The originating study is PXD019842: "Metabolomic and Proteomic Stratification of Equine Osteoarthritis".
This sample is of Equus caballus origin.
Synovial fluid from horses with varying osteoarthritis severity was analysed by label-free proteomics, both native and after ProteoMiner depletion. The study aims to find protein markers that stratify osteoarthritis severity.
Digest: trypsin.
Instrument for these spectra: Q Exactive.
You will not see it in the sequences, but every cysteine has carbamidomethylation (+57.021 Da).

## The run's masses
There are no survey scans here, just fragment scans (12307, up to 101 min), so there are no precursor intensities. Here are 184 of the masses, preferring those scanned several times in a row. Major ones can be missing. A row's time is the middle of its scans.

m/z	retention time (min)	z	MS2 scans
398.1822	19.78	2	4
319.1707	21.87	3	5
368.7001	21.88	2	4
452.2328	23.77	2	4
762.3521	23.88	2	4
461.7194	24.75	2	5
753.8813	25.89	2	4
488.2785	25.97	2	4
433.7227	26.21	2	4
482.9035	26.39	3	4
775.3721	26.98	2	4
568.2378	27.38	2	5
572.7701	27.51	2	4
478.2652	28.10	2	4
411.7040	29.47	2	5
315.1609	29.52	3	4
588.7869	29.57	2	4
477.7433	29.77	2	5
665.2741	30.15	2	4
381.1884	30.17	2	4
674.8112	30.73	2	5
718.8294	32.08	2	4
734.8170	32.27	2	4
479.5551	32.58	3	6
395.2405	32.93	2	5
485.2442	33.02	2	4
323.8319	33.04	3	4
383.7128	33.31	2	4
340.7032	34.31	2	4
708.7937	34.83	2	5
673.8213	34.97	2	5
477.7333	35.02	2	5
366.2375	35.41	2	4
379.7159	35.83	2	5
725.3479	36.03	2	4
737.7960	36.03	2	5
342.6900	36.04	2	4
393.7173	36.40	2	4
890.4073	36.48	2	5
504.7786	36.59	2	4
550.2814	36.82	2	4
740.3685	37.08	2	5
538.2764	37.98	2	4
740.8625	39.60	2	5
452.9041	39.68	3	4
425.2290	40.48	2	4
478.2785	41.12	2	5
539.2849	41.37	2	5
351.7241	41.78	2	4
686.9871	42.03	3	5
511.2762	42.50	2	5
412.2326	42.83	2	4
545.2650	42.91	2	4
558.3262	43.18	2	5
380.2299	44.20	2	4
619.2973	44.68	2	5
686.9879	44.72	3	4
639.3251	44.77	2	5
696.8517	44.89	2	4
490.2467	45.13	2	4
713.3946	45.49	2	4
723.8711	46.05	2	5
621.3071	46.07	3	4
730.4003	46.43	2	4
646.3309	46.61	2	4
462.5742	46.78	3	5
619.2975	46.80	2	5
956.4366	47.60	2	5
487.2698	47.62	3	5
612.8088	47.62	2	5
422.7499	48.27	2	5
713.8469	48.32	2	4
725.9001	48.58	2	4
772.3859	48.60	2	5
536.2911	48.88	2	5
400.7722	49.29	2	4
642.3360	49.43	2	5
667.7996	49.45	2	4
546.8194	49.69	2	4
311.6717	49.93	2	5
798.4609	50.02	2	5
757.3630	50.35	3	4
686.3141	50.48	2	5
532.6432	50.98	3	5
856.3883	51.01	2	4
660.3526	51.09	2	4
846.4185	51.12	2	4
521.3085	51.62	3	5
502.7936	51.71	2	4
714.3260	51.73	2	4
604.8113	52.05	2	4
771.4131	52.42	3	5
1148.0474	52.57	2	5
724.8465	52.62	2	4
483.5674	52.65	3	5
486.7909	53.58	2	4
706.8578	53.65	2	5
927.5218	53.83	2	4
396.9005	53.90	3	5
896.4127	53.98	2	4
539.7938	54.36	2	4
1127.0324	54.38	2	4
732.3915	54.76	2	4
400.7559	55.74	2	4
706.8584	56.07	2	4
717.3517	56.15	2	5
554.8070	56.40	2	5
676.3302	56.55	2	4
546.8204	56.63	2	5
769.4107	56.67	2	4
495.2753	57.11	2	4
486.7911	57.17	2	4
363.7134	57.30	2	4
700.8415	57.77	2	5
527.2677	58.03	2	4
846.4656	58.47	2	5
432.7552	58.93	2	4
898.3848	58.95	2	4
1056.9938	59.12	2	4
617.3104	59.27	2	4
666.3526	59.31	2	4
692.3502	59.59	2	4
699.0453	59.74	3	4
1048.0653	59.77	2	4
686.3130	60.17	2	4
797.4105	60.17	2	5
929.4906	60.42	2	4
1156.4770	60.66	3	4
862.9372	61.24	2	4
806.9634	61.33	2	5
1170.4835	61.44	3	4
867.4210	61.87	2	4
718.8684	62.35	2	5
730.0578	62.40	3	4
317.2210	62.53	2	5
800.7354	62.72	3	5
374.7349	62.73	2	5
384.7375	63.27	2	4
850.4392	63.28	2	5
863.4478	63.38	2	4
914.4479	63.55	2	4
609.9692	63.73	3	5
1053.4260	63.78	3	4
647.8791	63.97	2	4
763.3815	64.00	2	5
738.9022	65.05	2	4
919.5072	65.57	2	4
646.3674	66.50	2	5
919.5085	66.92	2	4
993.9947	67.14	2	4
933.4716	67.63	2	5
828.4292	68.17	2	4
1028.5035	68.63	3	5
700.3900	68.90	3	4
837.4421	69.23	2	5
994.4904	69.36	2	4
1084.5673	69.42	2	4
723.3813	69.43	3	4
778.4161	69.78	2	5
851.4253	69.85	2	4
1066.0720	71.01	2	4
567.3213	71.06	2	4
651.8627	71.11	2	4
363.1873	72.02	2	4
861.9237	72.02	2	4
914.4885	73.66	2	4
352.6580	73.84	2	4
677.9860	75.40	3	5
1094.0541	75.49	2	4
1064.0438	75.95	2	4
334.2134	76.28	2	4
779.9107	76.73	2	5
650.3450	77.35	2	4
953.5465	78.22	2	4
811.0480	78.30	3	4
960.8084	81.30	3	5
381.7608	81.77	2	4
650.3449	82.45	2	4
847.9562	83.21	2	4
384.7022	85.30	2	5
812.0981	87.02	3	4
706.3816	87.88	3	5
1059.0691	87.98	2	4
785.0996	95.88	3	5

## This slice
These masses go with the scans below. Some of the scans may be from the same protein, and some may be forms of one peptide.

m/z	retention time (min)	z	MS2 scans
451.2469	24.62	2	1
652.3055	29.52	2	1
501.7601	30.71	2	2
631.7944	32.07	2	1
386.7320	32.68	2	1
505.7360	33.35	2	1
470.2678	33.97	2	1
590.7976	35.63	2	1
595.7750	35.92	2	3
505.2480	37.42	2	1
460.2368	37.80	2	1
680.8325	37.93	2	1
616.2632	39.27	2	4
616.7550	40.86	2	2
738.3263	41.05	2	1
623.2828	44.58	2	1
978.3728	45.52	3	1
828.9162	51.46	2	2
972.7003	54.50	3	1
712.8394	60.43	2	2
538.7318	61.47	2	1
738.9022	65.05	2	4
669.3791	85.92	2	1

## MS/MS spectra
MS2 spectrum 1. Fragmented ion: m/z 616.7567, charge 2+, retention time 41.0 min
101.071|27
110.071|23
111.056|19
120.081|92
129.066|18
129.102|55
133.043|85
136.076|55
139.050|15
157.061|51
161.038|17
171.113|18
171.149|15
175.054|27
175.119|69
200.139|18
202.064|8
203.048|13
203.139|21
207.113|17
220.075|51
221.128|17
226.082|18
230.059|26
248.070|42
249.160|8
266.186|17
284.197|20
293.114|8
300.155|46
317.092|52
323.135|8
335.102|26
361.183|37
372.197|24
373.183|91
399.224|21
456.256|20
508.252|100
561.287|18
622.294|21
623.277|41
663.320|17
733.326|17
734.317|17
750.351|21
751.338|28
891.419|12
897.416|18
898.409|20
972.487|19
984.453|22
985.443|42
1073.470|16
Top hit: CSSFQN(deam)FGER [fairly confident, 95%]
Ions assigned:
101.071|27 (imm. Q)
110.071|23 (?)
111.056|19 (?)
120.081|92 (imm. F)
129.066|18 (?)
129.102|55 (?)
133.043|85 (a1)
136.076|55 (?)
139.050|15 (?)
157.061|51 (?)
161.038|17 (?)
171.113|18 (?)
171.149|15 (?)
175.054|27 (?)
175.119|69 (y1)
200.139|18 (?)
202.064|8 (?)
203.048|13 (?)
203.139|21 (?)
207.113|17 (?)
220.075|51 (a2)
221.128|17 (?)
226.082|18 (?)
230.059|26 (b2-H2O)
248.070|42 (b2)
249.160|8 (?)
266.186|17 (?)
284.197|20 (?)
293.114|8 (?)
300.155|46 (?)
317.092|52 (b3-H2O)
323.135|8 (?)
335.102|26 (b3)
361.183|37 (y3)
372.197|24 (?)
373.183|91 (?)
399.224|21 (?)
456.256|20 (?)
508.252|100 (y4)
561.287|18 (?)
622.294|21 (?)
623.277|41 (y5)
663.320|17 (?)
733.326|17 (y6-H2O)
734.317|17 (y6-NH3)
750.351|21 (?)
751.338|28 (y6)
891.419|12 (?)
897.416|18 (?)
898.409|20 (y7)
972.487|19 (?)
984.453|22 (?)
985.443|42 (y8)
1073.470|16 (?)

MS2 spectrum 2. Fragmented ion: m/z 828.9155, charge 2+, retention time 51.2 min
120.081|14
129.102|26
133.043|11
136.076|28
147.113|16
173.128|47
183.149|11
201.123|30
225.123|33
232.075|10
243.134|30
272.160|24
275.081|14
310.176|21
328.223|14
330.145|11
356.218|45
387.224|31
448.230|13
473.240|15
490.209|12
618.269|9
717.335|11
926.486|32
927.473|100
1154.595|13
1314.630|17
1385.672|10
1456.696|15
Top hit: TVAACNLPIVQ(deam)GPCR [fairly confident, 85%]
Ions assigned:
120.081|14 (?)
129.102|26 (?)
133.043|11 (imm. C(cam))
136.076|28 (?)
147.113|16 (?)
173.128|47 (a2)
183.149|11 (?)
201.123|30 (b2)
225.123|33 (?)
232.075|10 (int. AC)
243.134|30 (?)
272.160|24 (b3)
275.081|14 (int. CN)
310.176|21 (?)
328.223|14 (?)
330.145|11 (?)
356.218|45 (?)
387.224|31 (?)
448.230|13 (?)
473.240|15 (?)
490.209|12 (?)
618.269|9 (y5)
717.335|11 (y6)
926.486|32 (?)
927.473|100 (y8)
1154.595|13 (y10)
1314.630|17 (y11)
1385.672|10 (y12)
1456.696|15 (y13)

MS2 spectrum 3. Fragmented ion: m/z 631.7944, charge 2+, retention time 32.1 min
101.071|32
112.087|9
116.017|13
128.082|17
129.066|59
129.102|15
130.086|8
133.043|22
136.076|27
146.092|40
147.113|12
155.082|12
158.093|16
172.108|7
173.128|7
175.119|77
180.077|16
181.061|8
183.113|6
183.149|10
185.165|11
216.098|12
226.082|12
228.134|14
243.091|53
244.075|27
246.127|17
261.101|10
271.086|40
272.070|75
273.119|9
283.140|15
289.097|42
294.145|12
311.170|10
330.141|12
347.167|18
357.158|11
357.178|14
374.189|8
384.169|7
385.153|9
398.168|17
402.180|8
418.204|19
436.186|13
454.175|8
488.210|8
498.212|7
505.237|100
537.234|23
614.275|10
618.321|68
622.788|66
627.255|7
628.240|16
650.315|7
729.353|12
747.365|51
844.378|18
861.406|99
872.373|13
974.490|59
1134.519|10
Top hit: QCINEISAGDR [confident, 99%]
Ions assigned:
101.071|32 (a1)
112.087|9 (imm. R-NH3)
116.017|13 (?)
128.082|17 (?)
129.066|59 (int. AG)
129.102|15 (?)
130.086|8 (?)
133.043|22 (imm. C(cam))
136.076|27 (?)
146.092|40 (?)
147.113|12 (?)
155.082|12 (?)
158.093|16 (y1-NH3)
172.108|7 (?)
173.128|7 (?)
175.119|77 (y1)
180.077|16 (?)
181.061|8 (?)
183.113|6 (?)
183.149|10 (?)
185.165|11 (?)
216.098|12 (int. SAG)
226.082|12 (?)
228.134|14 (int. IN)
243.091|53 (?)
244.075|27 (?)
246.127|17 (?)
261.101|10 (a2)
271.086|40 (b2-H2O)
272.070|75 (b2-NH3)
273.119|9 (y2-NH3)
283.140|15 (?)
289.097|42 (b2)
294.145|12 (?)
311.170|10 (?)
330.141|12 (y3-NH3)
347.167|18 (y3)
357.158|11 (?)
357.178|14 (int. INE)
374.189|8 (y7 2+)
384.169|7 (b3-H2O)
385.153|9 (b3-NH3)
398.168|17 (?)
402.180|8 (b3)
418.204|19 (y4)
436.186|13 (?)
454.175|8 (?)
488.210|8 (y5-NH3)
498.212|7 (b4-H2O)
505.237|100 (y5)
537.234|23 (?)
614.275|10 (?)
618.321|68 (y6)
622.788|66 (prec-H2O 2+)
627.255|7 (b5-H2O)
628.240|16 (b5-NH3)
650.315|7 (?)
729.353|12 (y7-H2O)
747.365|51 (y7)
844.378|18 (y8-NH3)
861.406|99 (y8)
872.373|13 (?)
974.490|59 (y9)
1134.519|10 (y10)

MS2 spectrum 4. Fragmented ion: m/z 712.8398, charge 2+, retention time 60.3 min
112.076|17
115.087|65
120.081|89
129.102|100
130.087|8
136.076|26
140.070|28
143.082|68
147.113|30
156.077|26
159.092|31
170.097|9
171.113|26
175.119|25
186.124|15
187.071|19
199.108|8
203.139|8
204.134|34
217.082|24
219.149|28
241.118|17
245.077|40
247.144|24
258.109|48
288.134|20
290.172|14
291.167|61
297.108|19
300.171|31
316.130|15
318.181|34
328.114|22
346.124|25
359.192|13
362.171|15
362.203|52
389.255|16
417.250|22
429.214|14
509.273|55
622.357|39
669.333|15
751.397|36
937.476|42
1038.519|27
Top hit: AADETWELFASGK [confident, 99%]
Ions assigned:
112.076|17 (?)
115.087|65 (a2)
120.081|89 (imm. F)
129.102|100 (y1-H2O)
130.087|8 (y1-NH3)
136.076|26 (?)
140.070|28 (?)
143.082|68 (b2)
147.113|30 (y1)
156.077|26 (?)
159.092|31 (imm. W)
170.097|9 (?)
171.113|26 (?)
175.119|25 (?)
186.124|15 (y2-H2O)
187.071|19 (int. AD)
199.108|8 (?)
203.139|8 (?)
204.134|34 (y2)
217.082|24 (int. DE-CO)
219.149|28 (?)
241.118|17 (?)
245.077|40 (int. DE)
247.144|24 (?)
258.109|48 (b3)
288.134|20 (int. TW)
290.172|14 (?)
291.167|61 (y3)
297.108|19 (?)
300.171|31 (?)
316.130|15 (int. WE)
318.181|34 (?)
328.114|22 (int. DET-H2O)
346.124|25 (int. DET)
359.192|13 (?)
362.171|15 (?)
362.203|52 (y4)
389.255|16 (?)
417.250|22 (?)
429.214|14 (int. WEL)
509.273|55 (y5)
622.357|39 (y6)
669.333|15 (?)
751.397|36 (y7)
937.476|42 (y8)
1038.519|27 (y9)

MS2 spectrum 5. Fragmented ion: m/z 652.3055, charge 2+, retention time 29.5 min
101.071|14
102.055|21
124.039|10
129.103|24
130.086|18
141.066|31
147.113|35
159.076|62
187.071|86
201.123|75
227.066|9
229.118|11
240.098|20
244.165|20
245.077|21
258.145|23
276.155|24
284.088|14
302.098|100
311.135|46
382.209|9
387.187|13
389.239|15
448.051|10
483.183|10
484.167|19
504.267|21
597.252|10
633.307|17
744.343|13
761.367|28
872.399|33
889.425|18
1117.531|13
Top hit: GEDIQQEDIEK [confident, 99%]
Ions assigned:
101.071|14 (imm. Q)
102.055|21 (imm. E)
124.039|10 (?)
129.103|24 (y1-H2O)
130.086|18 (y1-NH3)
141.066|31 (?)
147.113|35 (y1)
159.076|62 (a2)
187.071|86 (b2)
201.123|75 (int. DI-CO)
227.066|9 (int. ED-H2O)
229.118|11 (int. DI)
240.098|20 (?)
244.165|20 (?)
245.077|21 (int. ED)
258.145|23 (y2-H2O)
276.155|24 (y2)
284.088|14 (b3-H2O)
302.098|100 (b3)
311.135|46 (?)
382.209|9 (?)
387.187|13 (?)
389.239|15 (y3)
448.051|10 (?)
483.183|10 (?)
484.167|19 (?)
504.267|21 (y4)
597.252|10 (?)
633.307|17 (y5)
744.343|13 (y6-NH3)
761.367|28 (y6)
872.399|33 (y7-NH3)
889.425|18 (y7)
1117.531|13 (y9)

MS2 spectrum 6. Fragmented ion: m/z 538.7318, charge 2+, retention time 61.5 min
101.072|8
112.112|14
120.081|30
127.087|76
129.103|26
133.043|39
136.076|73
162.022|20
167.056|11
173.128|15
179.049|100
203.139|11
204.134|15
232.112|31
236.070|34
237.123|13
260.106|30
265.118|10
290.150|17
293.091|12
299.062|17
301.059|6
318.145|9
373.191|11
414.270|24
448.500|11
Top hit: CVLFTYGGC [confident, 98%]
Ions assigned:
101.072|8 (?)
112.112|14 (?)
120.081|30 (imm. F)
127.087|76 (?)
129.103|26 (?)
133.043|39 (a1)
136.076|73 (imm. Y)
162.022|20 (?)
167.056|11 (?)
173.128|15 (?)
179.049|100 (y1)
203.139|11 (?)
204.134|15 (?)
232.112|31 (a2)
236.070|34 (y2)
237.123|13 (int. TY-CO)
260.106|30 (b2)
265.118|10 (int. TY)
290.150|17 (?)
293.091|12 (y3)
299.062|17 (?)
301.059|6 (?)
318.145|9 (?)
373.191|11 (b3)
414.270|24 (?)
448.500|11 (?)

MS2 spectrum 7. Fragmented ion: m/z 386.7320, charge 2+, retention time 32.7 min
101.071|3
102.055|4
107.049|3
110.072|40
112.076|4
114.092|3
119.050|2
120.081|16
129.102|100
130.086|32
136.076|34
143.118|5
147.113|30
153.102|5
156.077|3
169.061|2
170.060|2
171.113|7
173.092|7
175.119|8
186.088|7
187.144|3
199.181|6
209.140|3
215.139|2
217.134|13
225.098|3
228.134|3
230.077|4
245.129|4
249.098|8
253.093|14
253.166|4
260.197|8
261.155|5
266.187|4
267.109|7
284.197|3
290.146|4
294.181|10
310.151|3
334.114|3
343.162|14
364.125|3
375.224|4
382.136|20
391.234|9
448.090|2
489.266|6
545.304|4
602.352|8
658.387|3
Top hit: IGLNDLK [tentative, 50%] / IGLNDIK [tentative, 50%]
These differ only by I and L, which have the same mass.
Ions assigned under the best match:
101.071|3 (?)
102.055|4 (?)
107.049|3 (?)
110.072|40 (?)
112.076|4 (?)
114.092|3 (?)
119.050|2 (?)
120.081|16 (?)
129.102|100 (y1-H2O)
130.086|32 (y1-NH3)
136.076|34 (?)
143.118|5 (a2)
147.113|30 (y1)
153.102|5 (b2-H2O)
156.077|3 (?)
169.061|2 (?)
170.060|2 (?)
171.113|7 (b2)
173.092|7 (?)
175.119|8 (?)
186.088|7 (?)
187.144|3 (?)
199.181|6 (?)
209.140|3 (?)
215.139|2 (?)
217.134|13 (?)
225.098|3 (?)
228.134|3 (?)
230.077|4 (?)
245.129|4 (?)
249.098|8 (?)
253.093|14 (?)
253.166|4 (?)
260.197|8 (y2)
261.155|5 (?)
266.187|4 (b3-H2O)
267.109|7 (?)
284.197|3 (b3)
290.146|4 (?)
294.181|10 (?)
310.151|3 (?)
334.114|3 (?)
343.162|14 (int. LND)
364.125|3 (?)
375.224|4 (y3)
382.136|20 (?)
391.234|9 (?)
448.090|2 (?)
489.266|6 (y4)
545.304|4 (?)
602.352|8 (y5)
658.387|3 (?)

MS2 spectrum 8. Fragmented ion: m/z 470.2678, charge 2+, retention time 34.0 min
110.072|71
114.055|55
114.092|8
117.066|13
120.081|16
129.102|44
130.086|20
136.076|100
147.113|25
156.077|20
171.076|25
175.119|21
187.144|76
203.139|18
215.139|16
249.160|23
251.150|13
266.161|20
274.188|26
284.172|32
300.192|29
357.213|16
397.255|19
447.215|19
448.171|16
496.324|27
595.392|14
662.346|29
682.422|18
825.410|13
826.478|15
Top hit: (ac)-AGSSVVLHK [confident, 99%]
Ions assigned:
110.072|71 (imm. H)
114.055|55 (b1)
114.092|8 (?)
117.066|13 (?)
120.081|16 (?)
129.102|44 (y1-H2O)
130.086|20 (y1-NH3)
136.076|100 (?)
147.113|25 (y1)
156.077|20 (?)
171.076|25 (b2)
175.119|21 (?)
187.144|76 (?)
203.139|18 (?)
215.139|16 (?)
249.160|23 (?)
251.150|13 (?)
266.161|20 (y2-H2O)
274.188|26 (?)
284.172|32 (y2)
300.192|29 (?)
357.213|16 (?)
397.255|19 (y3)
447.215|19 (?)
448.171|16 (?)
496.324|27 (y4)
595.392|14 (y5)
662.346|29 (?)
682.422|18 (y6)
825.410|13 (?)
826.478|15 (y8)

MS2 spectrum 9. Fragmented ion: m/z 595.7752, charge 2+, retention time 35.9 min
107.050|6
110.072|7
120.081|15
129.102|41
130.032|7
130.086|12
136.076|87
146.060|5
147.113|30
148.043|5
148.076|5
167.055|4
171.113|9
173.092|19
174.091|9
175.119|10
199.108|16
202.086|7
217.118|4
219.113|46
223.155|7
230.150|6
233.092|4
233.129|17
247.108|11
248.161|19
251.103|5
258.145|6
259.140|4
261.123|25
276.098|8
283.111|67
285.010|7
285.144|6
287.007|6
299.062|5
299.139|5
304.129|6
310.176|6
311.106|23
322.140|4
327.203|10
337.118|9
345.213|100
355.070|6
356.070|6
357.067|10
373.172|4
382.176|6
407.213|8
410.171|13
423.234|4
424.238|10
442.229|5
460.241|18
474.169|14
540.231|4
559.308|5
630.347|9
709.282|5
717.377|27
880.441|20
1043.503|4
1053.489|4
Top hit: M(ox)YYSAVDPTK [confident, 99%]
Ions assigned:
107.050|6 (?)
110.072|7 (?)
120.081|15 (?)
129.102|41 (y1-H2O)
130.032|7 (?)
130.086|12 (y1-NH3)
136.076|87 (imm. Y)
146.060|5 (?)
147.113|30 (y1)
148.043|5 (?)
148.076|5 (?)
167.055|4 (?)
171.113|9 (int. AV)
173.092|19 (?)
174.091|9 (?)
175.119|10 (?)
199.108|16 (int. PT)
202.086|7 (?)
217.118|4 (?)
219.113|46 (?)
223.155|7 (?)
230.150|6 (y2-H2O)
233.092|4 (int. YS-H2O)
233.129|17 (?)
247.108|11 (b2-CH4SO)
248.161|19 (y2)
251.103|5 (int. YS)
258.145|6 (int. SAV)
259.140|4 (?)
261.123|25 (?)
276.098|8 (?)
283.111|67 (a2)
285.010|7 (?)
285.144|6 (?)
287.007|6 (?)
299.062|5 (?)
299.139|5 (?)
304.129|6 (int. YSA-H2O)
310.176|6 (?)
311.106|23 (b2)
322.140|4 (int. YSA)
327.203|10 (y3-H2O)
337.118|9 (?)
345.213|100 (y3)
355.070|6 (?)
356.070|6 (?)
357.067|10 (?)
373.172|4 (int. SAVD)
382.176|6 (?)
407.213|8 (?)
410.171|13 (b3-CH4SO)
423.234|4 (?)
424.238|10 (?)
442.229|5 (y4-H2O)
460.241|18 (y4)
474.169|14 (b3)
540.231|4 (?)
559.308|5 (y5)
630.347|9 (y6)
709.282|5 (?)
717.377|27 (y7)
880.441|20 (y8)
1043.503|4 (y9)
1053.489|4 (?)

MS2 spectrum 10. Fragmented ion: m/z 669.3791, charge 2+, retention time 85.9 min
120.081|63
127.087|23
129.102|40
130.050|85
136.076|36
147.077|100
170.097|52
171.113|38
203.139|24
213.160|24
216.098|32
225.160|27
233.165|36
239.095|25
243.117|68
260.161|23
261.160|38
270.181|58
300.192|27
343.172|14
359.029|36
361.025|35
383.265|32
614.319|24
Top hit: GLVLVAFSQYLQ [leaning, 80%]
Ions assigned:
120.081|63 (imm. F)
127.087|23 (?)
129.102|40 (?)
130.050|85 (y1-NH3)
136.076|36 (imm. Y)
147.077|100 (y1)
170.097|52 (?)
171.113|38 (b2)
203.139|24 (?)
213.160|24 (int. LV)
216.098|32 (int. SQ)
225.160|27 (?)
233.165|36 (?)
239.095|25 (?)
243.117|68 (?)
260.161|23 (y2)
261.160|38 (?)
270.181|58 (b3)
300.192|27 (?)
343.172|14 (?)
359.029|36 (?)
361.025|35 (?)
383.265|32 (b4)
614.319|24 (?)

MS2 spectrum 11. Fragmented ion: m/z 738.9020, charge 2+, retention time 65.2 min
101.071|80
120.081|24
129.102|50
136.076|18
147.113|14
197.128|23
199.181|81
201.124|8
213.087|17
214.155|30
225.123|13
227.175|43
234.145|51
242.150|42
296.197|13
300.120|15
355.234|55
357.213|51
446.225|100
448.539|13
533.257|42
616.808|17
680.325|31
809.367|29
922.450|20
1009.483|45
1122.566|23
Top hit: LLQLSLEFSPDSK [confident, 99%]
Ions assigned:
101.071|80 (imm. Q)
120.081|24 (imm. F)
129.102|50 (y1-H2O)
136.076|18 (?)
147.113|14 (y1)
197.128|23 (?)
199.181|81 (a2)
201.124|8 (int. LS)
213.087|17 (int. PD)
214.155|30 (int. LQ-CO)
225.123|13 (?)
227.175|43 (b2)
234.145|51 (y2)
242.150|42 (int. LQ)
296.197|13 (?)
300.120|15 (int. SPD)
355.234|55 (b3)
357.213|51 (?)
446.225|100 (y4)
448.539|13 (?)
533.257|42 (y5)
616.808|17 (y11-H2O 2+)
680.325|31 (y6)
809.367|29 (y7)
922.450|20 (y8)
1009.483|45 (y9)
1122.566|23 (y10)

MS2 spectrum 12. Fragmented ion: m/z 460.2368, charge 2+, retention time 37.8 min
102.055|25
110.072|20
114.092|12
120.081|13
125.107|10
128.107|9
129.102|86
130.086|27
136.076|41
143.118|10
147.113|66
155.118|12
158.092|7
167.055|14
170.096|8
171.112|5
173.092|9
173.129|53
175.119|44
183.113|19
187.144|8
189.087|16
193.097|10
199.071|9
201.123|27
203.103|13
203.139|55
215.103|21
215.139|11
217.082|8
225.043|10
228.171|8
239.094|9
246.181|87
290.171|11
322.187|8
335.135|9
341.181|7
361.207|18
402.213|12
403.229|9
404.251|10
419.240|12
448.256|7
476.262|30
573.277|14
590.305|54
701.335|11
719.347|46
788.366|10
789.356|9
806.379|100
Top hit: LSENGPFR [confident, 98%]
Ions assigned:
102.055|25 (imm. E)
110.072|20 (?)
114.092|12 (?)
120.081|13 (imm. F)
125.107|10 (?)
128.107|9 (?)
129.102|86 (?)
130.086|27 (?)
136.076|41 (?)
143.118|10 (?)
147.113|66 (?)
155.118|12 (?)
158.092|7 (y1-NH3)
167.055|14 (?)
170.096|8 (?)
171.112|5 (?)
173.092|9 (?)
173.129|53 (a2)
175.119|44 (y1)
183.113|19 (b2-H2O)
187.144|8 (?)
189.087|16 (int. SE-CO)
193.097|10 (?)
199.071|9 (int. SE-H2O)
201.123|27 (b2)
203.103|13 (?)
203.139|55 (?)
215.103|21 (?)
215.139|11 (?)
217.082|8 (int. SE)
225.043|10 (?)
228.171|8 (?)
239.094|9 (?)
246.181|87 (?)
290.171|11 (?)
322.187|8 (y2)
335.135|9 (?)
341.181|7 (?)
361.207|18 (?)
402.213|12 (y3-NH3)
403.229|9 (?)
404.251|10 (?)
419.240|12 (y3)
448.256|7 (?)
476.262|30 (y4)
573.277|14 (y5-NH3)
590.305|54 (y5)
701.335|11 (y6-H2O)
719.347|46 (y6)
788.366|10 (y7-H2O)
789.356|9 (y7-NH3)
806.379|100 (y7)

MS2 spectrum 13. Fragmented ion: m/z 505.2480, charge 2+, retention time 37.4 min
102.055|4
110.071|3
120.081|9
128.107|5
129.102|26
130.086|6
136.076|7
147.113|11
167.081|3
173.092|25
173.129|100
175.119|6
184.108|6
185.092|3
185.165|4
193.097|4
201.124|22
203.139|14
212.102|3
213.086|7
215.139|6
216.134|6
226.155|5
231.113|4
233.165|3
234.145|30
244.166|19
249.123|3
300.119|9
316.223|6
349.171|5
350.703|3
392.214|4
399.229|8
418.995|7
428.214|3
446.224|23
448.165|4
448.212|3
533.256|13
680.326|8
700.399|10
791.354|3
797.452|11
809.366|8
Against scan 11, the neutral mass is about 467.31 Da lighter. Recurring here: that scan's y1, y2, y4, y5, y6 and y7.
Top hit: SLEFSPDSK [confident, 99%]
Ions assigned:
102.055|4 (imm. E)
110.071|3 (?)
120.081|9 (imm. F)
128.107|5 (?)
129.102|26 (y1-H2O)
130.086|6 (y1-NH3)
136.076|7 (?)
147.113|11 (y1)
167.081|3 (int. SP-H2O)
173.092|25 (?)
173.129|100 (a2)
175.119|6 (?)
184.108|6 (?)
185.092|3 (int. SP)
185.165|4 (?)
193.097|4 (?)
201.124|22 (b2)
203.139|14 (?)
212.102|3 (?)
213.086|7 (int. PD)
215.139|6 (?)
216.134|6 (y2-H2O)
226.155|5 (?)
231.113|4 (?)
233.165|3 (?)
234.145|30 (y2)
244.166|19 (?)
249.123|3 (?)
300.119|9 (int. SPD)
316.223|6 (?)
349.171|5 (y3)
350.703|3 (?)
392.214|4 (?)
399.229|8 (?)
418.995|7 (?)
428.214|3 (y4-H2O)
446.224|23 (y4)
448.165|4 (?)
448.212|3 (?)
533.256|13 (y5)
680.326|8 (y6)
700.399|10 (?)
791.354|3 (y7-H2O)
797.452|11 (?)
809.366|8 (y7)

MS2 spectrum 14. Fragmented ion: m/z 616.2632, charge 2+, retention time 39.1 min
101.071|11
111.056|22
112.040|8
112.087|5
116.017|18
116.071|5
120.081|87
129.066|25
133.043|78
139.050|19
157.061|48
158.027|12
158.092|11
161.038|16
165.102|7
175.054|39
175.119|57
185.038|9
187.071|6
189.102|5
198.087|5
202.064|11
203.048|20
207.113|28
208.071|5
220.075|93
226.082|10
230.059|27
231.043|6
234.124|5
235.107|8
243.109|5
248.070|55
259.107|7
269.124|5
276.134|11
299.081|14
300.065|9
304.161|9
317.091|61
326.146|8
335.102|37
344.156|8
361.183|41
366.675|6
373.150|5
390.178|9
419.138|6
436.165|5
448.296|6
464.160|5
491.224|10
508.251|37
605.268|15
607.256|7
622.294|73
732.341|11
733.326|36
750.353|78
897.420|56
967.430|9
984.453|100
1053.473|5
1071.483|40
Compared with scan 1, the neutral mass is about 0.99 Da lighter. The peaks in common include scan 1's b2, b3, y1, y3 and y4. Moved by the same mass: scan 1's y5 to 622.294, y6 to 750.353, y7 to 897.420, y8 to 984.453.
Top hit: CSSFQNFGER [confident, 99%]
Ions assigned:
101.071|11 (imm. Q)
111.056|22 (?)
112.040|8 (?)
112.087|5 (imm. R-NH3)
116.017|18 (?)
116.071|5 (?)
120.081|87 (imm. F)
129.066|25 (?)
133.043|78 (a1)
139.050|19 (?)
157.061|48 (?)
158.027|12 (?)
158.092|11 (y1-NH3)
161.038|16 (?)
165.102|7 (?)
175.054|39 (?)
175.119|57 (y1)
185.038|9 (?)
187.071|6 (int. GE)
189.102|5 (?)
198.087|5 (?)
202.064|11 (?)
203.048|20 (?)
207.113|28 (int. SF-CO)
208.071|5 (?)
220.075|93 (a2)
226.082|10 (?)
230.059|27 (b2-H2O)
231.043|6 (?)
234.124|5 (?)
235.107|8 (int. SF)
243.109|5 (int. QN)
248.070|55 (b2)
259.107|7 (?)
269.124|5 (?)
276.134|11 (int. FQ)
299.081|14 (?)
300.065|9 (?)
304.161|9 (y2)
317.091|61 (b3-H2O)
326.146|8 (?)
335.102|37 (b3)
344.156|8 (y3-NH3)
361.183|41 (y3)
366.675|6 (y6-H2O 2+)
373.150|5 (?)
390.178|9 (int. FQN)
419.138|6 (?)
436.165|5 (?)
448.296|6 (?)
464.160|5 (b4-H2O)
491.224|10 (y4-NH3)
508.251|37 (y4)
605.268|15 (y5-NH3)
607.256|7 (prec-H2O 2+)
622.294|73 (y5)
732.341|11 (y6-H2O)
733.326|36 (y6-NH3)
750.353|78 (y6)
897.420|56 (y7)
967.430|9 (y8-NH3)
984.453|100 (y8)
1053.473|5 (y9-H2O)
1071.483|40 (y9)

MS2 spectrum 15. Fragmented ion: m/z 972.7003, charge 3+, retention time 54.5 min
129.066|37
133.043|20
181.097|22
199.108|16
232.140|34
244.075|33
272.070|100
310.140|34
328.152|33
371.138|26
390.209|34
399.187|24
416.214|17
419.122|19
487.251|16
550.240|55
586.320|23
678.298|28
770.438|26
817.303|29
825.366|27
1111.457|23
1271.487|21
Top hit: (pyro)-QCVPTEACEEVEDDCGNDFQCGTGR [fairly confident, 90%]
Ions assigned:
129.066|37 (?)
133.043|20 (imm. C(cam))
181.097|22 (int. PT-H2O)
199.108|16 (int. PT)
232.140|34 (y2)
244.075|33 (a2)
272.070|100 (b2)
310.140|34 (int. PTE-H2O)
328.152|33 (int. PTE)
371.138|26 (b3)
390.209|34 (y4)
399.187|24 (int. PTEA)
416.214|17 (?)
419.122|19 (int. CEE)
487.251|16 (?)
550.240|55 (y5)
586.320|23 (?)
678.298|28 (y6)
770.438|26 (?)
817.303|29 (?)
825.366|27 (y7)
1111.457|23 (y10)
1271.487|21 (y11)

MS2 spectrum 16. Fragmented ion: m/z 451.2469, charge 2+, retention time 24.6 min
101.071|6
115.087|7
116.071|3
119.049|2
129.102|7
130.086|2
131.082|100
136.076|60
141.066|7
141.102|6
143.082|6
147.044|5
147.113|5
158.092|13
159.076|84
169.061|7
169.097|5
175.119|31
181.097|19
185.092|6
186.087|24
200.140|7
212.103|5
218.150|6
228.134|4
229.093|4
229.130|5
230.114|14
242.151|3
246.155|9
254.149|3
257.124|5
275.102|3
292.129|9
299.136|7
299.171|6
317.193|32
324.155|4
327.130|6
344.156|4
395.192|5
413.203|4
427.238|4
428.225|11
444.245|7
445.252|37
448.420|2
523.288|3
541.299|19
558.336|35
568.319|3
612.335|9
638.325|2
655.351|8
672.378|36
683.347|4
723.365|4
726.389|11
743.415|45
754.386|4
Top hit: SAANLQAAR [confident, 99%]
Ions assigned:
101.071|6 (imm. Q)
115.087|7 (int. AA-CO)
116.071|3 (?)
119.049|2 (?)
129.102|7 (?)
130.086|2 (?)
131.082|100 (a2)
136.076|60 (?)
141.066|7 (b2-H2O)
141.102|6 (?)
143.082|6 (int. AA)
147.044|5 (?)
147.113|5 (?)
158.092|13 (y1-NH3)
159.076|84 (b2)
169.061|7 (?)
169.097|5 (?)
175.119|31 (y1)
181.097|19 (?)
185.092|6 (?)
186.087|24 (int. AN)
200.140|7 (int. NL-CO)
212.103|5 (b3-H2O)
218.150|6 (?)
228.134|4 (int. NL)
229.093|4 (?)
229.130|5 (y2-NH3)
230.114|14 (b3)
242.151|3 (int. LQ)
246.155|9 (y2)
254.149|3 (?)
257.124|5 (int. AAN)
275.102|3 (?)
292.129|9 (?)
299.136|7 (?)
299.171|6 (int. ANL)
317.193|32 (y3)
324.155|4 (?)
327.130|6 (b4-NH3)
344.156|4 (b4)
395.192|5 (?)
413.203|4 (?)
427.238|4 (y4-H2O)
428.225|11 (y4-NH3)
444.245|7 (?)
445.252|37 (y4)
448.420|2 (?)
523.288|3 (?)
541.299|19 (?)
558.336|35 (y5)
568.319|3 (?)
612.335|9 (?)
638.325|2 (b7-H2O)
655.351|8 (y6-NH3)
672.378|36 (y6)
683.347|4 (?)
723.365|4 (?)
726.389|11 (y7-NH3)
743.415|45 (y7)
754.386|4 (?)

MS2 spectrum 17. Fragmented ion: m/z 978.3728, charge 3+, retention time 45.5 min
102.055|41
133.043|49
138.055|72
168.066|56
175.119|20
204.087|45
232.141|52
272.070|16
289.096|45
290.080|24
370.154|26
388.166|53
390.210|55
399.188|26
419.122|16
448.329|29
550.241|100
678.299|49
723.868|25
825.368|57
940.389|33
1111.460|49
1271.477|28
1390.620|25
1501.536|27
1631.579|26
Compared with scan 15, this peptide measures about 17.02 Da heavier. Recurring here: scan 15's y2, y4, y5, y6, y7 and y10. Shifted by that mass: that scan's b3 to 388.166.
Top hit: QCVPTEACEEVEDDCGNDFQCGTGR [confident, 99%]
Ions assigned:
102.055|41 (imm. E)
133.043|49 (imm. C(cam))
138.055|72 (?)
168.066|56 (?)
175.119|20 (y1)
204.087|45 (?)
232.141|52 (y2)
272.070|16 (b2-NH3)
289.096|45 (b2)
290.080|24 (int. CE)
370.154|26 (b3-H2O)
388.166|53 (b3)
390.210|55 (y4)
399.188|26 (int. PTEA)
419.122|16 (int. CEE)
448.329|29 (?)
550.241|100 (y5)
678.299|49 (y6)
723.868|25 (?)
825.368|57 (y7)
940.389|33 (y8)
1111.460|49 (y10)
1271.477|28 (?)
1390.620|25 (?)
1501.536|27 (y13)
1631.579|26 (?)

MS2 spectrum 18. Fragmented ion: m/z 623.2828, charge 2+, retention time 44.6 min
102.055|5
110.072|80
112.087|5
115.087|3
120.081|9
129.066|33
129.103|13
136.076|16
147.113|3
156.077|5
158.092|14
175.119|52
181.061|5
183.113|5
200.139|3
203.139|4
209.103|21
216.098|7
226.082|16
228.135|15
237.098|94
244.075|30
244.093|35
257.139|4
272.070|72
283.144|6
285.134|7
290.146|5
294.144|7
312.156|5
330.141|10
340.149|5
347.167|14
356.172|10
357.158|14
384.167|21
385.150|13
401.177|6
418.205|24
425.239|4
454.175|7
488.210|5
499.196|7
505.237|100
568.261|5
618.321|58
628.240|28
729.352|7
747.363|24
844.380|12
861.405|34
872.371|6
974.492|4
Against scan 3, this peptide measures about 17.02 Da lighter. Shared peaks include scan 3's y1, y3, y4, y5, y6, y7, y8 and y9. Moved by the same mass: that scan's b2 to 272.070, b3 to 385.150.
Top hit: (pyro)-QCINEISAGDR [confident, 99%]
Ions assigned:
102.055|5 (imm. E)
110.072|80 (?)
112.087|5 (imm. R-NH3)
115.087|3 (?)
120.081|9 (?)
129.066|33 (int. AG)
129.103|13 (?)
136.076|16 (?)
147.113|3 (?)
156.077|5 (?)
158.092|14 (y1-NH3)
175.119|52 (y1)
181.061|5 (?)
183.113|5 (?)
200.139|3 (int. IN-CO)
203.139|4 (?)
209.103|21 (?)
216.098|7 (int. SAG)
226.082|16 (int. NE-H2O)
228.135|15 (int. IN)
237.098|94 (?)
244.075|30 (a2)
244.093|35 (int. NE)
257.139|4 (?)
272.070|72 (b2)
283.144|6 (?)
285.134|7 (?)
290.146|5 (y2)
294.144|7 (?)
312.156|5 (?)
330.141|10 (y3-NH3)
340.149|5 (?)
347.167|14 (y3)
356.172|10 (?)
357.158|14 (a3)
384.167|21 (?)
385.150|13 (b3)
401.177|6 (y4-NH3)
418.205|24 (y4)
425.239|4 (?)
454.175|7 (?)
488.210|5 (y5-NH3)
499.196|7 (b4)
505.237|100 (y5)
568.261|5 (?)
618.321|58 (y6)
628.240|28 (b5)
729.352|7 (y7-H2O)
747.363|24 (y7)
844.380|12 (y8-NH3)
861.405|34 (y8)
872.371|6 (?)
974.492|4 (y9)

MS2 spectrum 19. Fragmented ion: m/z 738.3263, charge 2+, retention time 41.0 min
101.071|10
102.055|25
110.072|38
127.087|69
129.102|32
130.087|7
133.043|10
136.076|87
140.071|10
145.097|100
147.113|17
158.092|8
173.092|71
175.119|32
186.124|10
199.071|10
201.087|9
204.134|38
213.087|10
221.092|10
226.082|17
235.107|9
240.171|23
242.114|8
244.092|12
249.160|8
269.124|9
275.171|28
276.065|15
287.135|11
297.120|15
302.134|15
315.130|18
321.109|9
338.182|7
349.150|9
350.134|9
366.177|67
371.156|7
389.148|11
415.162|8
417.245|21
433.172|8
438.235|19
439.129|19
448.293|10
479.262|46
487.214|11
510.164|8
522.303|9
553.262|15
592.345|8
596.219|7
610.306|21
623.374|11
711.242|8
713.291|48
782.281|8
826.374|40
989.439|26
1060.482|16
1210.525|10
Top hit: TAENAYICDYAGK [confident, 99%]
Ions assigned:
101.071|10 (?)
102.055|25 (imm. E)
110.072|38 (?)
127.087|69 (?)
129.102|32 (y1-H2O)
130.087|7 (y1-NH3)
133.043|10 (imm. C(cam))
136.076|87 (imm. Y)
140.071|10 (?)
145.097|100 (a2)
147.113|17 (y1)
158.092|8 (?)
173.092|71 (b2)
175.119|32 (?)
186.124|10 (y2-H2O)
199.071|10 (?)
201.087|9 (int. AE)
204.134|38 (y2)
213.087|10 (?)
221.092|10 (?)
226.082|17 (int. EN-H2O)
235.107|9 (int. AY)
240.171|23 (?)
242.114|8 (?)
244.092|12 (int. EN)
249.160|8 (?)
269.124|9 (?)
275.171|28 (y3)
276.065|15 (int. CD)
287.135|11 (?)
297.120|15 (int. AEN-H2O)
302.134|15 (b3)
315.130|18 (int. AEN)
321.109|9 (?)
338.182|7 (?)
349.150|9 (int. NAY)
350.134|9 (int. DYA)
366.177|67 (?)
371.156|7 (?)
389.148|11 (int. ICD)
415.162|8 (?)
417.245|21 (?)
433.172|8 (?)
438.235|19 (y4)
439.129|19 (int. CDY)
448.293|10 (?)
479.262|46 (?)
487.214|11 (b5)
510.164|8 (int. CDYA)
522.303|9 (?)
553.262|15 (y5)
592.345|8 (?)
596.219|7 (?)
610.306|21 (?)
623.374|11 (?)
711.242|8 (?)
713.291|48 (y6)
782.281|8 (?)
826.374|40 (y7)
989.439|26 (y8)
1060.482|16 (y9)
1210.525|10 (?)

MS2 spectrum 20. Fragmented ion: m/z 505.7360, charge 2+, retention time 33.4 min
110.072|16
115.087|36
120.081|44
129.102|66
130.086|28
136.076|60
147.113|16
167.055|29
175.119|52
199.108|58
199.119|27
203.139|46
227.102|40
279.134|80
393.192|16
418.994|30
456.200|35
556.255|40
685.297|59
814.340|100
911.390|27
Top hit: VPEEYSMR [confident, 99%]
Ions assigned:
110.072|16 (?)
115.087|36 (?)
120.081|44 (?)
129.102|66 (?)
130.086|28 (?)
136.076|60 (imm. Y)
147.113|16 (?)
167.055|29 (?)
175.119|52 (y1)
199.108|58 (int. PE-CO)
199.119|27 (?)
203.139|46 (?)
227.102|40 (int. PE)
279.134|80 (?)
393.192|16 (y3)
418.994|30 (?)
456.200|35 (y7 2+)
556.255|40 (y4)
685.297|59 (y5)
814.340|100 (y6)
911.390|27 (y7)

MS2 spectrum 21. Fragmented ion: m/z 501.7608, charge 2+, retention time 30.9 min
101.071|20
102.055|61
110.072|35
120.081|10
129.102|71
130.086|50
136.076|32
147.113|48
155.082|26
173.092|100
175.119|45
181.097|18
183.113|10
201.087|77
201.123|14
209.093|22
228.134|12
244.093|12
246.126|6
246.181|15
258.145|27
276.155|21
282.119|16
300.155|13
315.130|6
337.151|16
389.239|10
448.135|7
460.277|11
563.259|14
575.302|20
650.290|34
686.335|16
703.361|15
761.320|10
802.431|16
Top hit: AEVQDALQ(deam)K [confident, 99%]
Ions assigned:
101.071|20 (imm. Q)
102.055|61 (imm. E)
110.072|35 (?)
120.081|10 (?)
129.102|71 (y1-H2O)
130.086|50 (y1-NH3)
136.076|32 (?)
147.113|48 (y1)
155.082|26 (?)
173.092|100 (a2)
175.119|45 (?)
181.097|18 (?)
183.113|10 (?)
201.087|77 (b2)
201.123|14 (?)
209.093|22 (?)
228.134|12 (int. VQ)
244.093|12 (int. QD)
246.126|6 (?)
246.181|15 (?)
258.145|27 (y2-H2O)
276.155|21 (y2)
282.119|16 (?)
300.155|13 (b3)
315.130|6 (int. QDA)
337.151|16 (?)
389.239|10 (y3)
448.135|7 (?)
460.277|11 (y4)
563.259|14 (?)
575.302|20 (y5)
650.290|34 (?)
686.335|16 (y6-NH3)
703.361|15 (y6)
761.320|10 (?)
802.431|16 (y7)

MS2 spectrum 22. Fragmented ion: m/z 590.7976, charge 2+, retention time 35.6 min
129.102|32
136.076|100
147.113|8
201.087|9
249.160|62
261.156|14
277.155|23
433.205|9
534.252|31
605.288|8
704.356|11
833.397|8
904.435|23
Top hit: YLAEVATGDNK [confident, 99%]
Ions assigned:
129.102|32 (y1-H2O)
136.076|100 (imm. Y)
147.113|8 (y1)
201.087|9 (int. AE)
249.160|62 (a2)
261.156|14 (y2)
277.155|23 (b2)
433.205|9 (y4)
534.252|31 (y5)
605.288|8 (y6)
704.356|11 (y7)
833.397|8 (y8)
904.435|23 (y9)

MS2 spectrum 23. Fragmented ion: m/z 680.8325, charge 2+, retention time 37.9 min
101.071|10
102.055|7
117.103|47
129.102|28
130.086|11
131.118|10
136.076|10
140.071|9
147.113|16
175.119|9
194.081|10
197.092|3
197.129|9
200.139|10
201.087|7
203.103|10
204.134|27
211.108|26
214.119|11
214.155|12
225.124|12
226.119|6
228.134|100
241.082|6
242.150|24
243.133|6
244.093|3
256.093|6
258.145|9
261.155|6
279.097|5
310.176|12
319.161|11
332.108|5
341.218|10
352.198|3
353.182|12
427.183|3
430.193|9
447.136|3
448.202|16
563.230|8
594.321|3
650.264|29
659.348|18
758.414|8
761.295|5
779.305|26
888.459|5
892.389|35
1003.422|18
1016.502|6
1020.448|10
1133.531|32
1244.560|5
Top hit: VQLQLESDEDGK [confident, 99%]
Ions assigned:
101.071|10 (imm. Q)
102.055|7 (imm. E)
117.103|47 (?)
129.102|28 (y1-H2O)
130.086|11 (y1-NH3)
131.118|10 (?)
136.076|10 (?)
140.071|9 (?)
147.113|16 (y1)
175.119|9 (?)
194.081|10 (?)
197.092|3 (?)
197.129|9 (?)
200.139|10 (a2)
201.087|7 (?)
203.103|10 (?)
204.134|27 (y2)
211.108|26 (b2-NH3)
214.119|11 (?)
214.155|12 (int. QL-CO)
225.124|12 (int. LE-H2O)
226.119|6 (?)
228.134|100 (b2)
241.082|6 (?)
242.150|24 (int. QL)
243.133|6 (int. LE)
244.093|3 (?)
256.093|6 (?)
258.145|9 (?)
261.155|6 (?)
279.097|5 (?)
310.176|12 (?)
319.161|11 (y3)
332.108|5 (int. ESD)
341.218|10 (b3)
352.198|3 (?)
353.182|12 (?)
427.183|3 (?)
430.193|9 (y4-H2O)
447.136|3 (int. SDED)
448.202|16 (y4)
563.230|8 (y5)
594.321|3 (?)
650.264|29 (y6)
659.348|18 (?)
758.414|8 (?)
761.295|5 (y7-H2O)
779.305|26 (y7)
888.459|5 (?)
892.389|35 (y8)
1003.422|18 (y9-NH3)
1016.502|6 (?)
1020.448|10 (y9)
1133.531|32 (y10)
1244.560|5 (y11-NH3)

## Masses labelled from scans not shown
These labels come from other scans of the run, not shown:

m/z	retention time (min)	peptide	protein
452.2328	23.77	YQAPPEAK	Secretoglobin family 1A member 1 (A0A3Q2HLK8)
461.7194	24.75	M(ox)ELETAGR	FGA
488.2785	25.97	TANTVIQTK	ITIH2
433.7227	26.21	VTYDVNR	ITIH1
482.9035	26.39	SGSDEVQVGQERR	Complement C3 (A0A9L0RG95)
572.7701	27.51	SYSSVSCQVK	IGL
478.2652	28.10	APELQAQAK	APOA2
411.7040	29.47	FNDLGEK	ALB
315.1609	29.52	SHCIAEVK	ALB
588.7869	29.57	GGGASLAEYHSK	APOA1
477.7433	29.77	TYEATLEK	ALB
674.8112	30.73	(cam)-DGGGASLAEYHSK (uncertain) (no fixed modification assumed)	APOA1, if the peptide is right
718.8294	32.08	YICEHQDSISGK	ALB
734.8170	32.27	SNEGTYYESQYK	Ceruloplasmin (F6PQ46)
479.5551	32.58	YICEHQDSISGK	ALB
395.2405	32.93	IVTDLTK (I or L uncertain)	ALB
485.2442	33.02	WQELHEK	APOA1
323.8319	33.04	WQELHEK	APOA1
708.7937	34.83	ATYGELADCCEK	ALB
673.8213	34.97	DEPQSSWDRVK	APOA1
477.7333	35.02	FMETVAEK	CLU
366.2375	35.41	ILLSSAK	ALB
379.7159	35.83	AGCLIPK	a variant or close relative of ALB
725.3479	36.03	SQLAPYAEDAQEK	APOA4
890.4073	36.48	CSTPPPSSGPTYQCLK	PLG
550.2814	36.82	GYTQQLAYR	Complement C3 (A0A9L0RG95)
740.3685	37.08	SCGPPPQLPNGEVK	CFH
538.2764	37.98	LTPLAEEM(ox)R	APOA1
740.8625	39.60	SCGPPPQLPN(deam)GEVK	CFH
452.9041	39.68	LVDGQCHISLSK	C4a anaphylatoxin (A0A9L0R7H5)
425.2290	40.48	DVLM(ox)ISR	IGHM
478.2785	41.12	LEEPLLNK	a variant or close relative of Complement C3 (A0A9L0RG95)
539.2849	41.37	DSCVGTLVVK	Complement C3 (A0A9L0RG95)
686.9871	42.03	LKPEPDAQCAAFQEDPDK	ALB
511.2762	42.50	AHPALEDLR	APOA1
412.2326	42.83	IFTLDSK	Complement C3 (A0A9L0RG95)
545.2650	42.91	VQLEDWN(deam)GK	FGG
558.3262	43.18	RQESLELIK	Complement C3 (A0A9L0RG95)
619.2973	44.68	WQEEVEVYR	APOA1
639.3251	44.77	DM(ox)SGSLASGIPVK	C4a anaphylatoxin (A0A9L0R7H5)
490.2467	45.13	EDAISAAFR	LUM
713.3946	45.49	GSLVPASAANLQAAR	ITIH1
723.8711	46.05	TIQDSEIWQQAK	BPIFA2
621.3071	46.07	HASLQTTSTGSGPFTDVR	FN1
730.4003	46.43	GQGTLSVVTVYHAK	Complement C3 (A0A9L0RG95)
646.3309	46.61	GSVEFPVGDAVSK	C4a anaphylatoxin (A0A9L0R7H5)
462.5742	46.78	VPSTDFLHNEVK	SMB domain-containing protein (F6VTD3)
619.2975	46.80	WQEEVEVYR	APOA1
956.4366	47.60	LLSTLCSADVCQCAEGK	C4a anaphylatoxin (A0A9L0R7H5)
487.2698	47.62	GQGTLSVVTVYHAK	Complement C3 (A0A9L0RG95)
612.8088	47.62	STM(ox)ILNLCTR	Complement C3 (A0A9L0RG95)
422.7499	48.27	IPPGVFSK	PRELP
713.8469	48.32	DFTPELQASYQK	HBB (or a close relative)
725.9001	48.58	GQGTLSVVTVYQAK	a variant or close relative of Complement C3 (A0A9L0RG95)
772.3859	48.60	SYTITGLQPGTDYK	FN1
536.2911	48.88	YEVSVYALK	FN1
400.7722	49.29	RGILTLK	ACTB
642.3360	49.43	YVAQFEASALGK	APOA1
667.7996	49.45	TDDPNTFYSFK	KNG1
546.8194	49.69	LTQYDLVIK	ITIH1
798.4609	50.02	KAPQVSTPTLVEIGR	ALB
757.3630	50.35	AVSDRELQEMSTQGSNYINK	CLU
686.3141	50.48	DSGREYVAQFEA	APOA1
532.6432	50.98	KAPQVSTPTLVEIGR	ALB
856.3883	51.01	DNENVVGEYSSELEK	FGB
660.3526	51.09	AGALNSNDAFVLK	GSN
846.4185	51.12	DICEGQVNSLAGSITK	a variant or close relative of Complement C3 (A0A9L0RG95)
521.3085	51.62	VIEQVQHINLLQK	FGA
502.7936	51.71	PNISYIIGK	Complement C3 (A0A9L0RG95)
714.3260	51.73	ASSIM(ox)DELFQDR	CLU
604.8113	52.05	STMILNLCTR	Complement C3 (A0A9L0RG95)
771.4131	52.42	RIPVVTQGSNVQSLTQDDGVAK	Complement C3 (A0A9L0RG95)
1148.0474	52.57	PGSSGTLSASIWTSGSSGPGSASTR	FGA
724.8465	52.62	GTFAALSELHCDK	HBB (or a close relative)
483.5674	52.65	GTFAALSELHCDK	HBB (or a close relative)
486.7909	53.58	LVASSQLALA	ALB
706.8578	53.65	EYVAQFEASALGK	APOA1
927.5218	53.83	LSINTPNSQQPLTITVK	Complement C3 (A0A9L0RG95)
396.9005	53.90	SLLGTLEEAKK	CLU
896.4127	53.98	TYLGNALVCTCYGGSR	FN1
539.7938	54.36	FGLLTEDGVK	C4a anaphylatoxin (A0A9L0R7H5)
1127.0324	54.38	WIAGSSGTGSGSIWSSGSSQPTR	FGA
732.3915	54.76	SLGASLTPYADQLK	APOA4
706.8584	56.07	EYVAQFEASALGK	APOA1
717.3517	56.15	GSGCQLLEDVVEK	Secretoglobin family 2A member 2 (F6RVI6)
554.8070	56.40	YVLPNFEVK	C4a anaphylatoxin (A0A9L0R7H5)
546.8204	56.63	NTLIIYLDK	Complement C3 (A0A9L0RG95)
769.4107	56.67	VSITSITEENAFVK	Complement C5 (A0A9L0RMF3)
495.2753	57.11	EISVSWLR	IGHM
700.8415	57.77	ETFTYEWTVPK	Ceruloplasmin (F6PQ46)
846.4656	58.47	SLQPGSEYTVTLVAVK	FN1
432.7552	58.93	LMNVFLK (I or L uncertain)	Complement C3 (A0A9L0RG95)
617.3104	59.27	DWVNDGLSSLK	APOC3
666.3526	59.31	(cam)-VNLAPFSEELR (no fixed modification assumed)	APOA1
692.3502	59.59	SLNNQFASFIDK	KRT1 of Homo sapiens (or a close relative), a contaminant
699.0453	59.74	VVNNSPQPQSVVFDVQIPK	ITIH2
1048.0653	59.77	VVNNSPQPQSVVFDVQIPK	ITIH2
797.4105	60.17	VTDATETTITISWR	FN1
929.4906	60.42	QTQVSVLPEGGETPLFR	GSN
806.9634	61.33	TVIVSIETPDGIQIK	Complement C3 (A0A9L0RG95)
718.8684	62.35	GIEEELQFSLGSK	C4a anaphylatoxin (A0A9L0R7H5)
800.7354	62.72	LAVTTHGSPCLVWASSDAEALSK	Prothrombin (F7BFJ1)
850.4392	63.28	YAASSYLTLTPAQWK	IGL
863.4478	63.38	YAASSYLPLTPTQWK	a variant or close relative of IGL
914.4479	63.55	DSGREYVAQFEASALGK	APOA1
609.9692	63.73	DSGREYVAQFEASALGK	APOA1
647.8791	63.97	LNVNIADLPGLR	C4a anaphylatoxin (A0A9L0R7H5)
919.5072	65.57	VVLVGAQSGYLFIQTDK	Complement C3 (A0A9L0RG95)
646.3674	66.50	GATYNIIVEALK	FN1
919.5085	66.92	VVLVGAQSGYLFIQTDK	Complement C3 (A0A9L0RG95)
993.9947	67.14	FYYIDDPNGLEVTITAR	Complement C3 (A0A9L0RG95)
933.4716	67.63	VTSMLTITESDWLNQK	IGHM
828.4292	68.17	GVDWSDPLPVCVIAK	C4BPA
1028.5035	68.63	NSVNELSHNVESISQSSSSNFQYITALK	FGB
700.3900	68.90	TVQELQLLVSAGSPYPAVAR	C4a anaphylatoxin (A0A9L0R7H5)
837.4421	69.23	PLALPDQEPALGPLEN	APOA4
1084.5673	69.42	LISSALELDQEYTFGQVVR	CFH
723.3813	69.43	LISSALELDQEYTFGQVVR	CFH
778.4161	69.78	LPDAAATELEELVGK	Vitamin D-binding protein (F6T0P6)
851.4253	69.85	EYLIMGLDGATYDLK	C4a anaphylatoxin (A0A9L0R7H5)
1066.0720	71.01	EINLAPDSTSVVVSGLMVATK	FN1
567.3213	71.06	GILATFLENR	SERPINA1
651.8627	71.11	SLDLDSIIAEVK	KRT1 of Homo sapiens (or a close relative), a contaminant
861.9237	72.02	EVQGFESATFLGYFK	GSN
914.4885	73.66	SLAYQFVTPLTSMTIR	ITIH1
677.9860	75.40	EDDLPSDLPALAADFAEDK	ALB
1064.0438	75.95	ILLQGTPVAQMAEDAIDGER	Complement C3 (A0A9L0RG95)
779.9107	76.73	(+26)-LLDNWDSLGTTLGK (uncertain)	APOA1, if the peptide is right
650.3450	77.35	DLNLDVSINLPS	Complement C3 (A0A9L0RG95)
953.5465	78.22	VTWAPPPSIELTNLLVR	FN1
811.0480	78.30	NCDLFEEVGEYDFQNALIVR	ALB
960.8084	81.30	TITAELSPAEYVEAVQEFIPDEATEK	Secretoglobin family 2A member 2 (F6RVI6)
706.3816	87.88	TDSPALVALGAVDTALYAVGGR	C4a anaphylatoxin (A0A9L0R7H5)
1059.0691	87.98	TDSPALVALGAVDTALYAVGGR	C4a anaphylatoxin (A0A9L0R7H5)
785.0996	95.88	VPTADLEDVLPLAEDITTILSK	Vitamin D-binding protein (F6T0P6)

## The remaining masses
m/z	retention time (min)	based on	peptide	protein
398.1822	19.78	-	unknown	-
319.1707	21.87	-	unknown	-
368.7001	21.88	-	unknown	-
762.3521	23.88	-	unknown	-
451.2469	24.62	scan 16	SAANLQAAR	ITIH1
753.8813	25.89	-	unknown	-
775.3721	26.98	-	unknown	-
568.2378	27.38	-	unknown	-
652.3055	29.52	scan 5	GEDIQQEDIEK	Lipocalin/cytosolic fatty-acid binding domain-containing protein (A0A9L0T441)
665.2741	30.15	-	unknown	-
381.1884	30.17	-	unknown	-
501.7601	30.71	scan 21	AEVQDALQ(deam)K	C4a anaphylatoxin (A0A9L0R7H5)
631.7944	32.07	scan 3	QCINEISAGDR	Secretoglobin family 1A member 1 (A0A3Q2HLK8)
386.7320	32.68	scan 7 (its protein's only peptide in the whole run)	IGLNDLK (I or L uncertain)	MRC2 (rests on one peptide)
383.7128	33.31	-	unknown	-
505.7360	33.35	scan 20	VPEEYSMR	A2M
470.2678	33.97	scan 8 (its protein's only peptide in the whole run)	(ac)-AGSSVVLHK	Galectin (F6SX07) (rests on one peptide)
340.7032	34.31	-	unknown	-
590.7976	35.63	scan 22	YLAEVATGDNK	a variant or close relative of YWHAZ
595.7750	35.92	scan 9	M(ox)YYSAVDPTK	Ceruloplasmin (F6PQ46)
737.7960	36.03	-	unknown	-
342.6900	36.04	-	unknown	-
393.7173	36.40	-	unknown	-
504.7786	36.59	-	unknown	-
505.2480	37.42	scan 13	SLEFSPDSK	LATH
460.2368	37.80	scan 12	LSENGPFR	Lipocalin/cytosolic fatty-acid binding domain-containing protein (A0A9L0T441)
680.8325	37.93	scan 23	VQLQLESDEDGK	a variant or close relative of LATH
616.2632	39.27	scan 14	CSSFQNFGER	ALB
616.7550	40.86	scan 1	CSSFQN(deam)FGER	ALB
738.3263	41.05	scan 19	TAENAYICDYAGK	Lipocalin/cytosolic fatty-acid binding domain-containing protein (A0A9L0T441)
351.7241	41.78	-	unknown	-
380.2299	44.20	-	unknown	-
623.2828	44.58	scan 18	(pyro)-QCINEISAGDR	Secretoglobin family 1A member 1 (A0A3Q2HLK8)
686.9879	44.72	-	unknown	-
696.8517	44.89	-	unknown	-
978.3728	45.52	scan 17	QCVPTEACEEVEDDCGNDFQCGTGR	C9
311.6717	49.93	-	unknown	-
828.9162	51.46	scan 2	TVAACNLPIVQ(deam)GPCR	AMBP
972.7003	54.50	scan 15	(pyro)-QCVPTEACEEVEDDCGNDFQCGTGR	C9
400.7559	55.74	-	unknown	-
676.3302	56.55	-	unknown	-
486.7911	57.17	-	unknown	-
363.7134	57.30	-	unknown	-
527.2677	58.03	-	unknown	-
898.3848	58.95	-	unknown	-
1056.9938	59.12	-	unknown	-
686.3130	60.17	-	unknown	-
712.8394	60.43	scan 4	AADETWELFASGK	TTR
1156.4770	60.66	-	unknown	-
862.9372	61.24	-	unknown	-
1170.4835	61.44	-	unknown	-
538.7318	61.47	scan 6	CVLFTYGGC	AMBP
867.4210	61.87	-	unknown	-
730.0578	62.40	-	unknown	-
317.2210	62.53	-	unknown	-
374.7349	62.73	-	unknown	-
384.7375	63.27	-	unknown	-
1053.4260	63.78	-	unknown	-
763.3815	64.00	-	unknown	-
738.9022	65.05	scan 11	LLQLSLEFSPDSK	LATH
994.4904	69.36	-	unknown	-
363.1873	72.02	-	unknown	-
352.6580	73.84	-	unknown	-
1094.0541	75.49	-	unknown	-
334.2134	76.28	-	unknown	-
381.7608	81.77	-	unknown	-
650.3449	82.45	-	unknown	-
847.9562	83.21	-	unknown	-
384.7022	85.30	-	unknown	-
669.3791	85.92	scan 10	GLVLVAFSQYLQ (uncertain)	ALB, if the peptide is right
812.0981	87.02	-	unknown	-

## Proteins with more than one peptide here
- Scans 2 and 6: 2 peptides of Protein AMBP (AMBP, A0A5F5PEG5). These scans cover residues 283-297 and 312-320 of its 352 residues.
- Scans 5, 12 and 19: 3 peptides of Lipocalin/cytosolic fatty-acid binding domain-containing protein (LOC106781327, A0A9L0T441). These scans cover residues 77-84, 121-133 and 169-179 of its 206 residues.
- Scans 11, 13 and 23: 3 peptides of Latherin (LATH, P82615) or of its close relatives.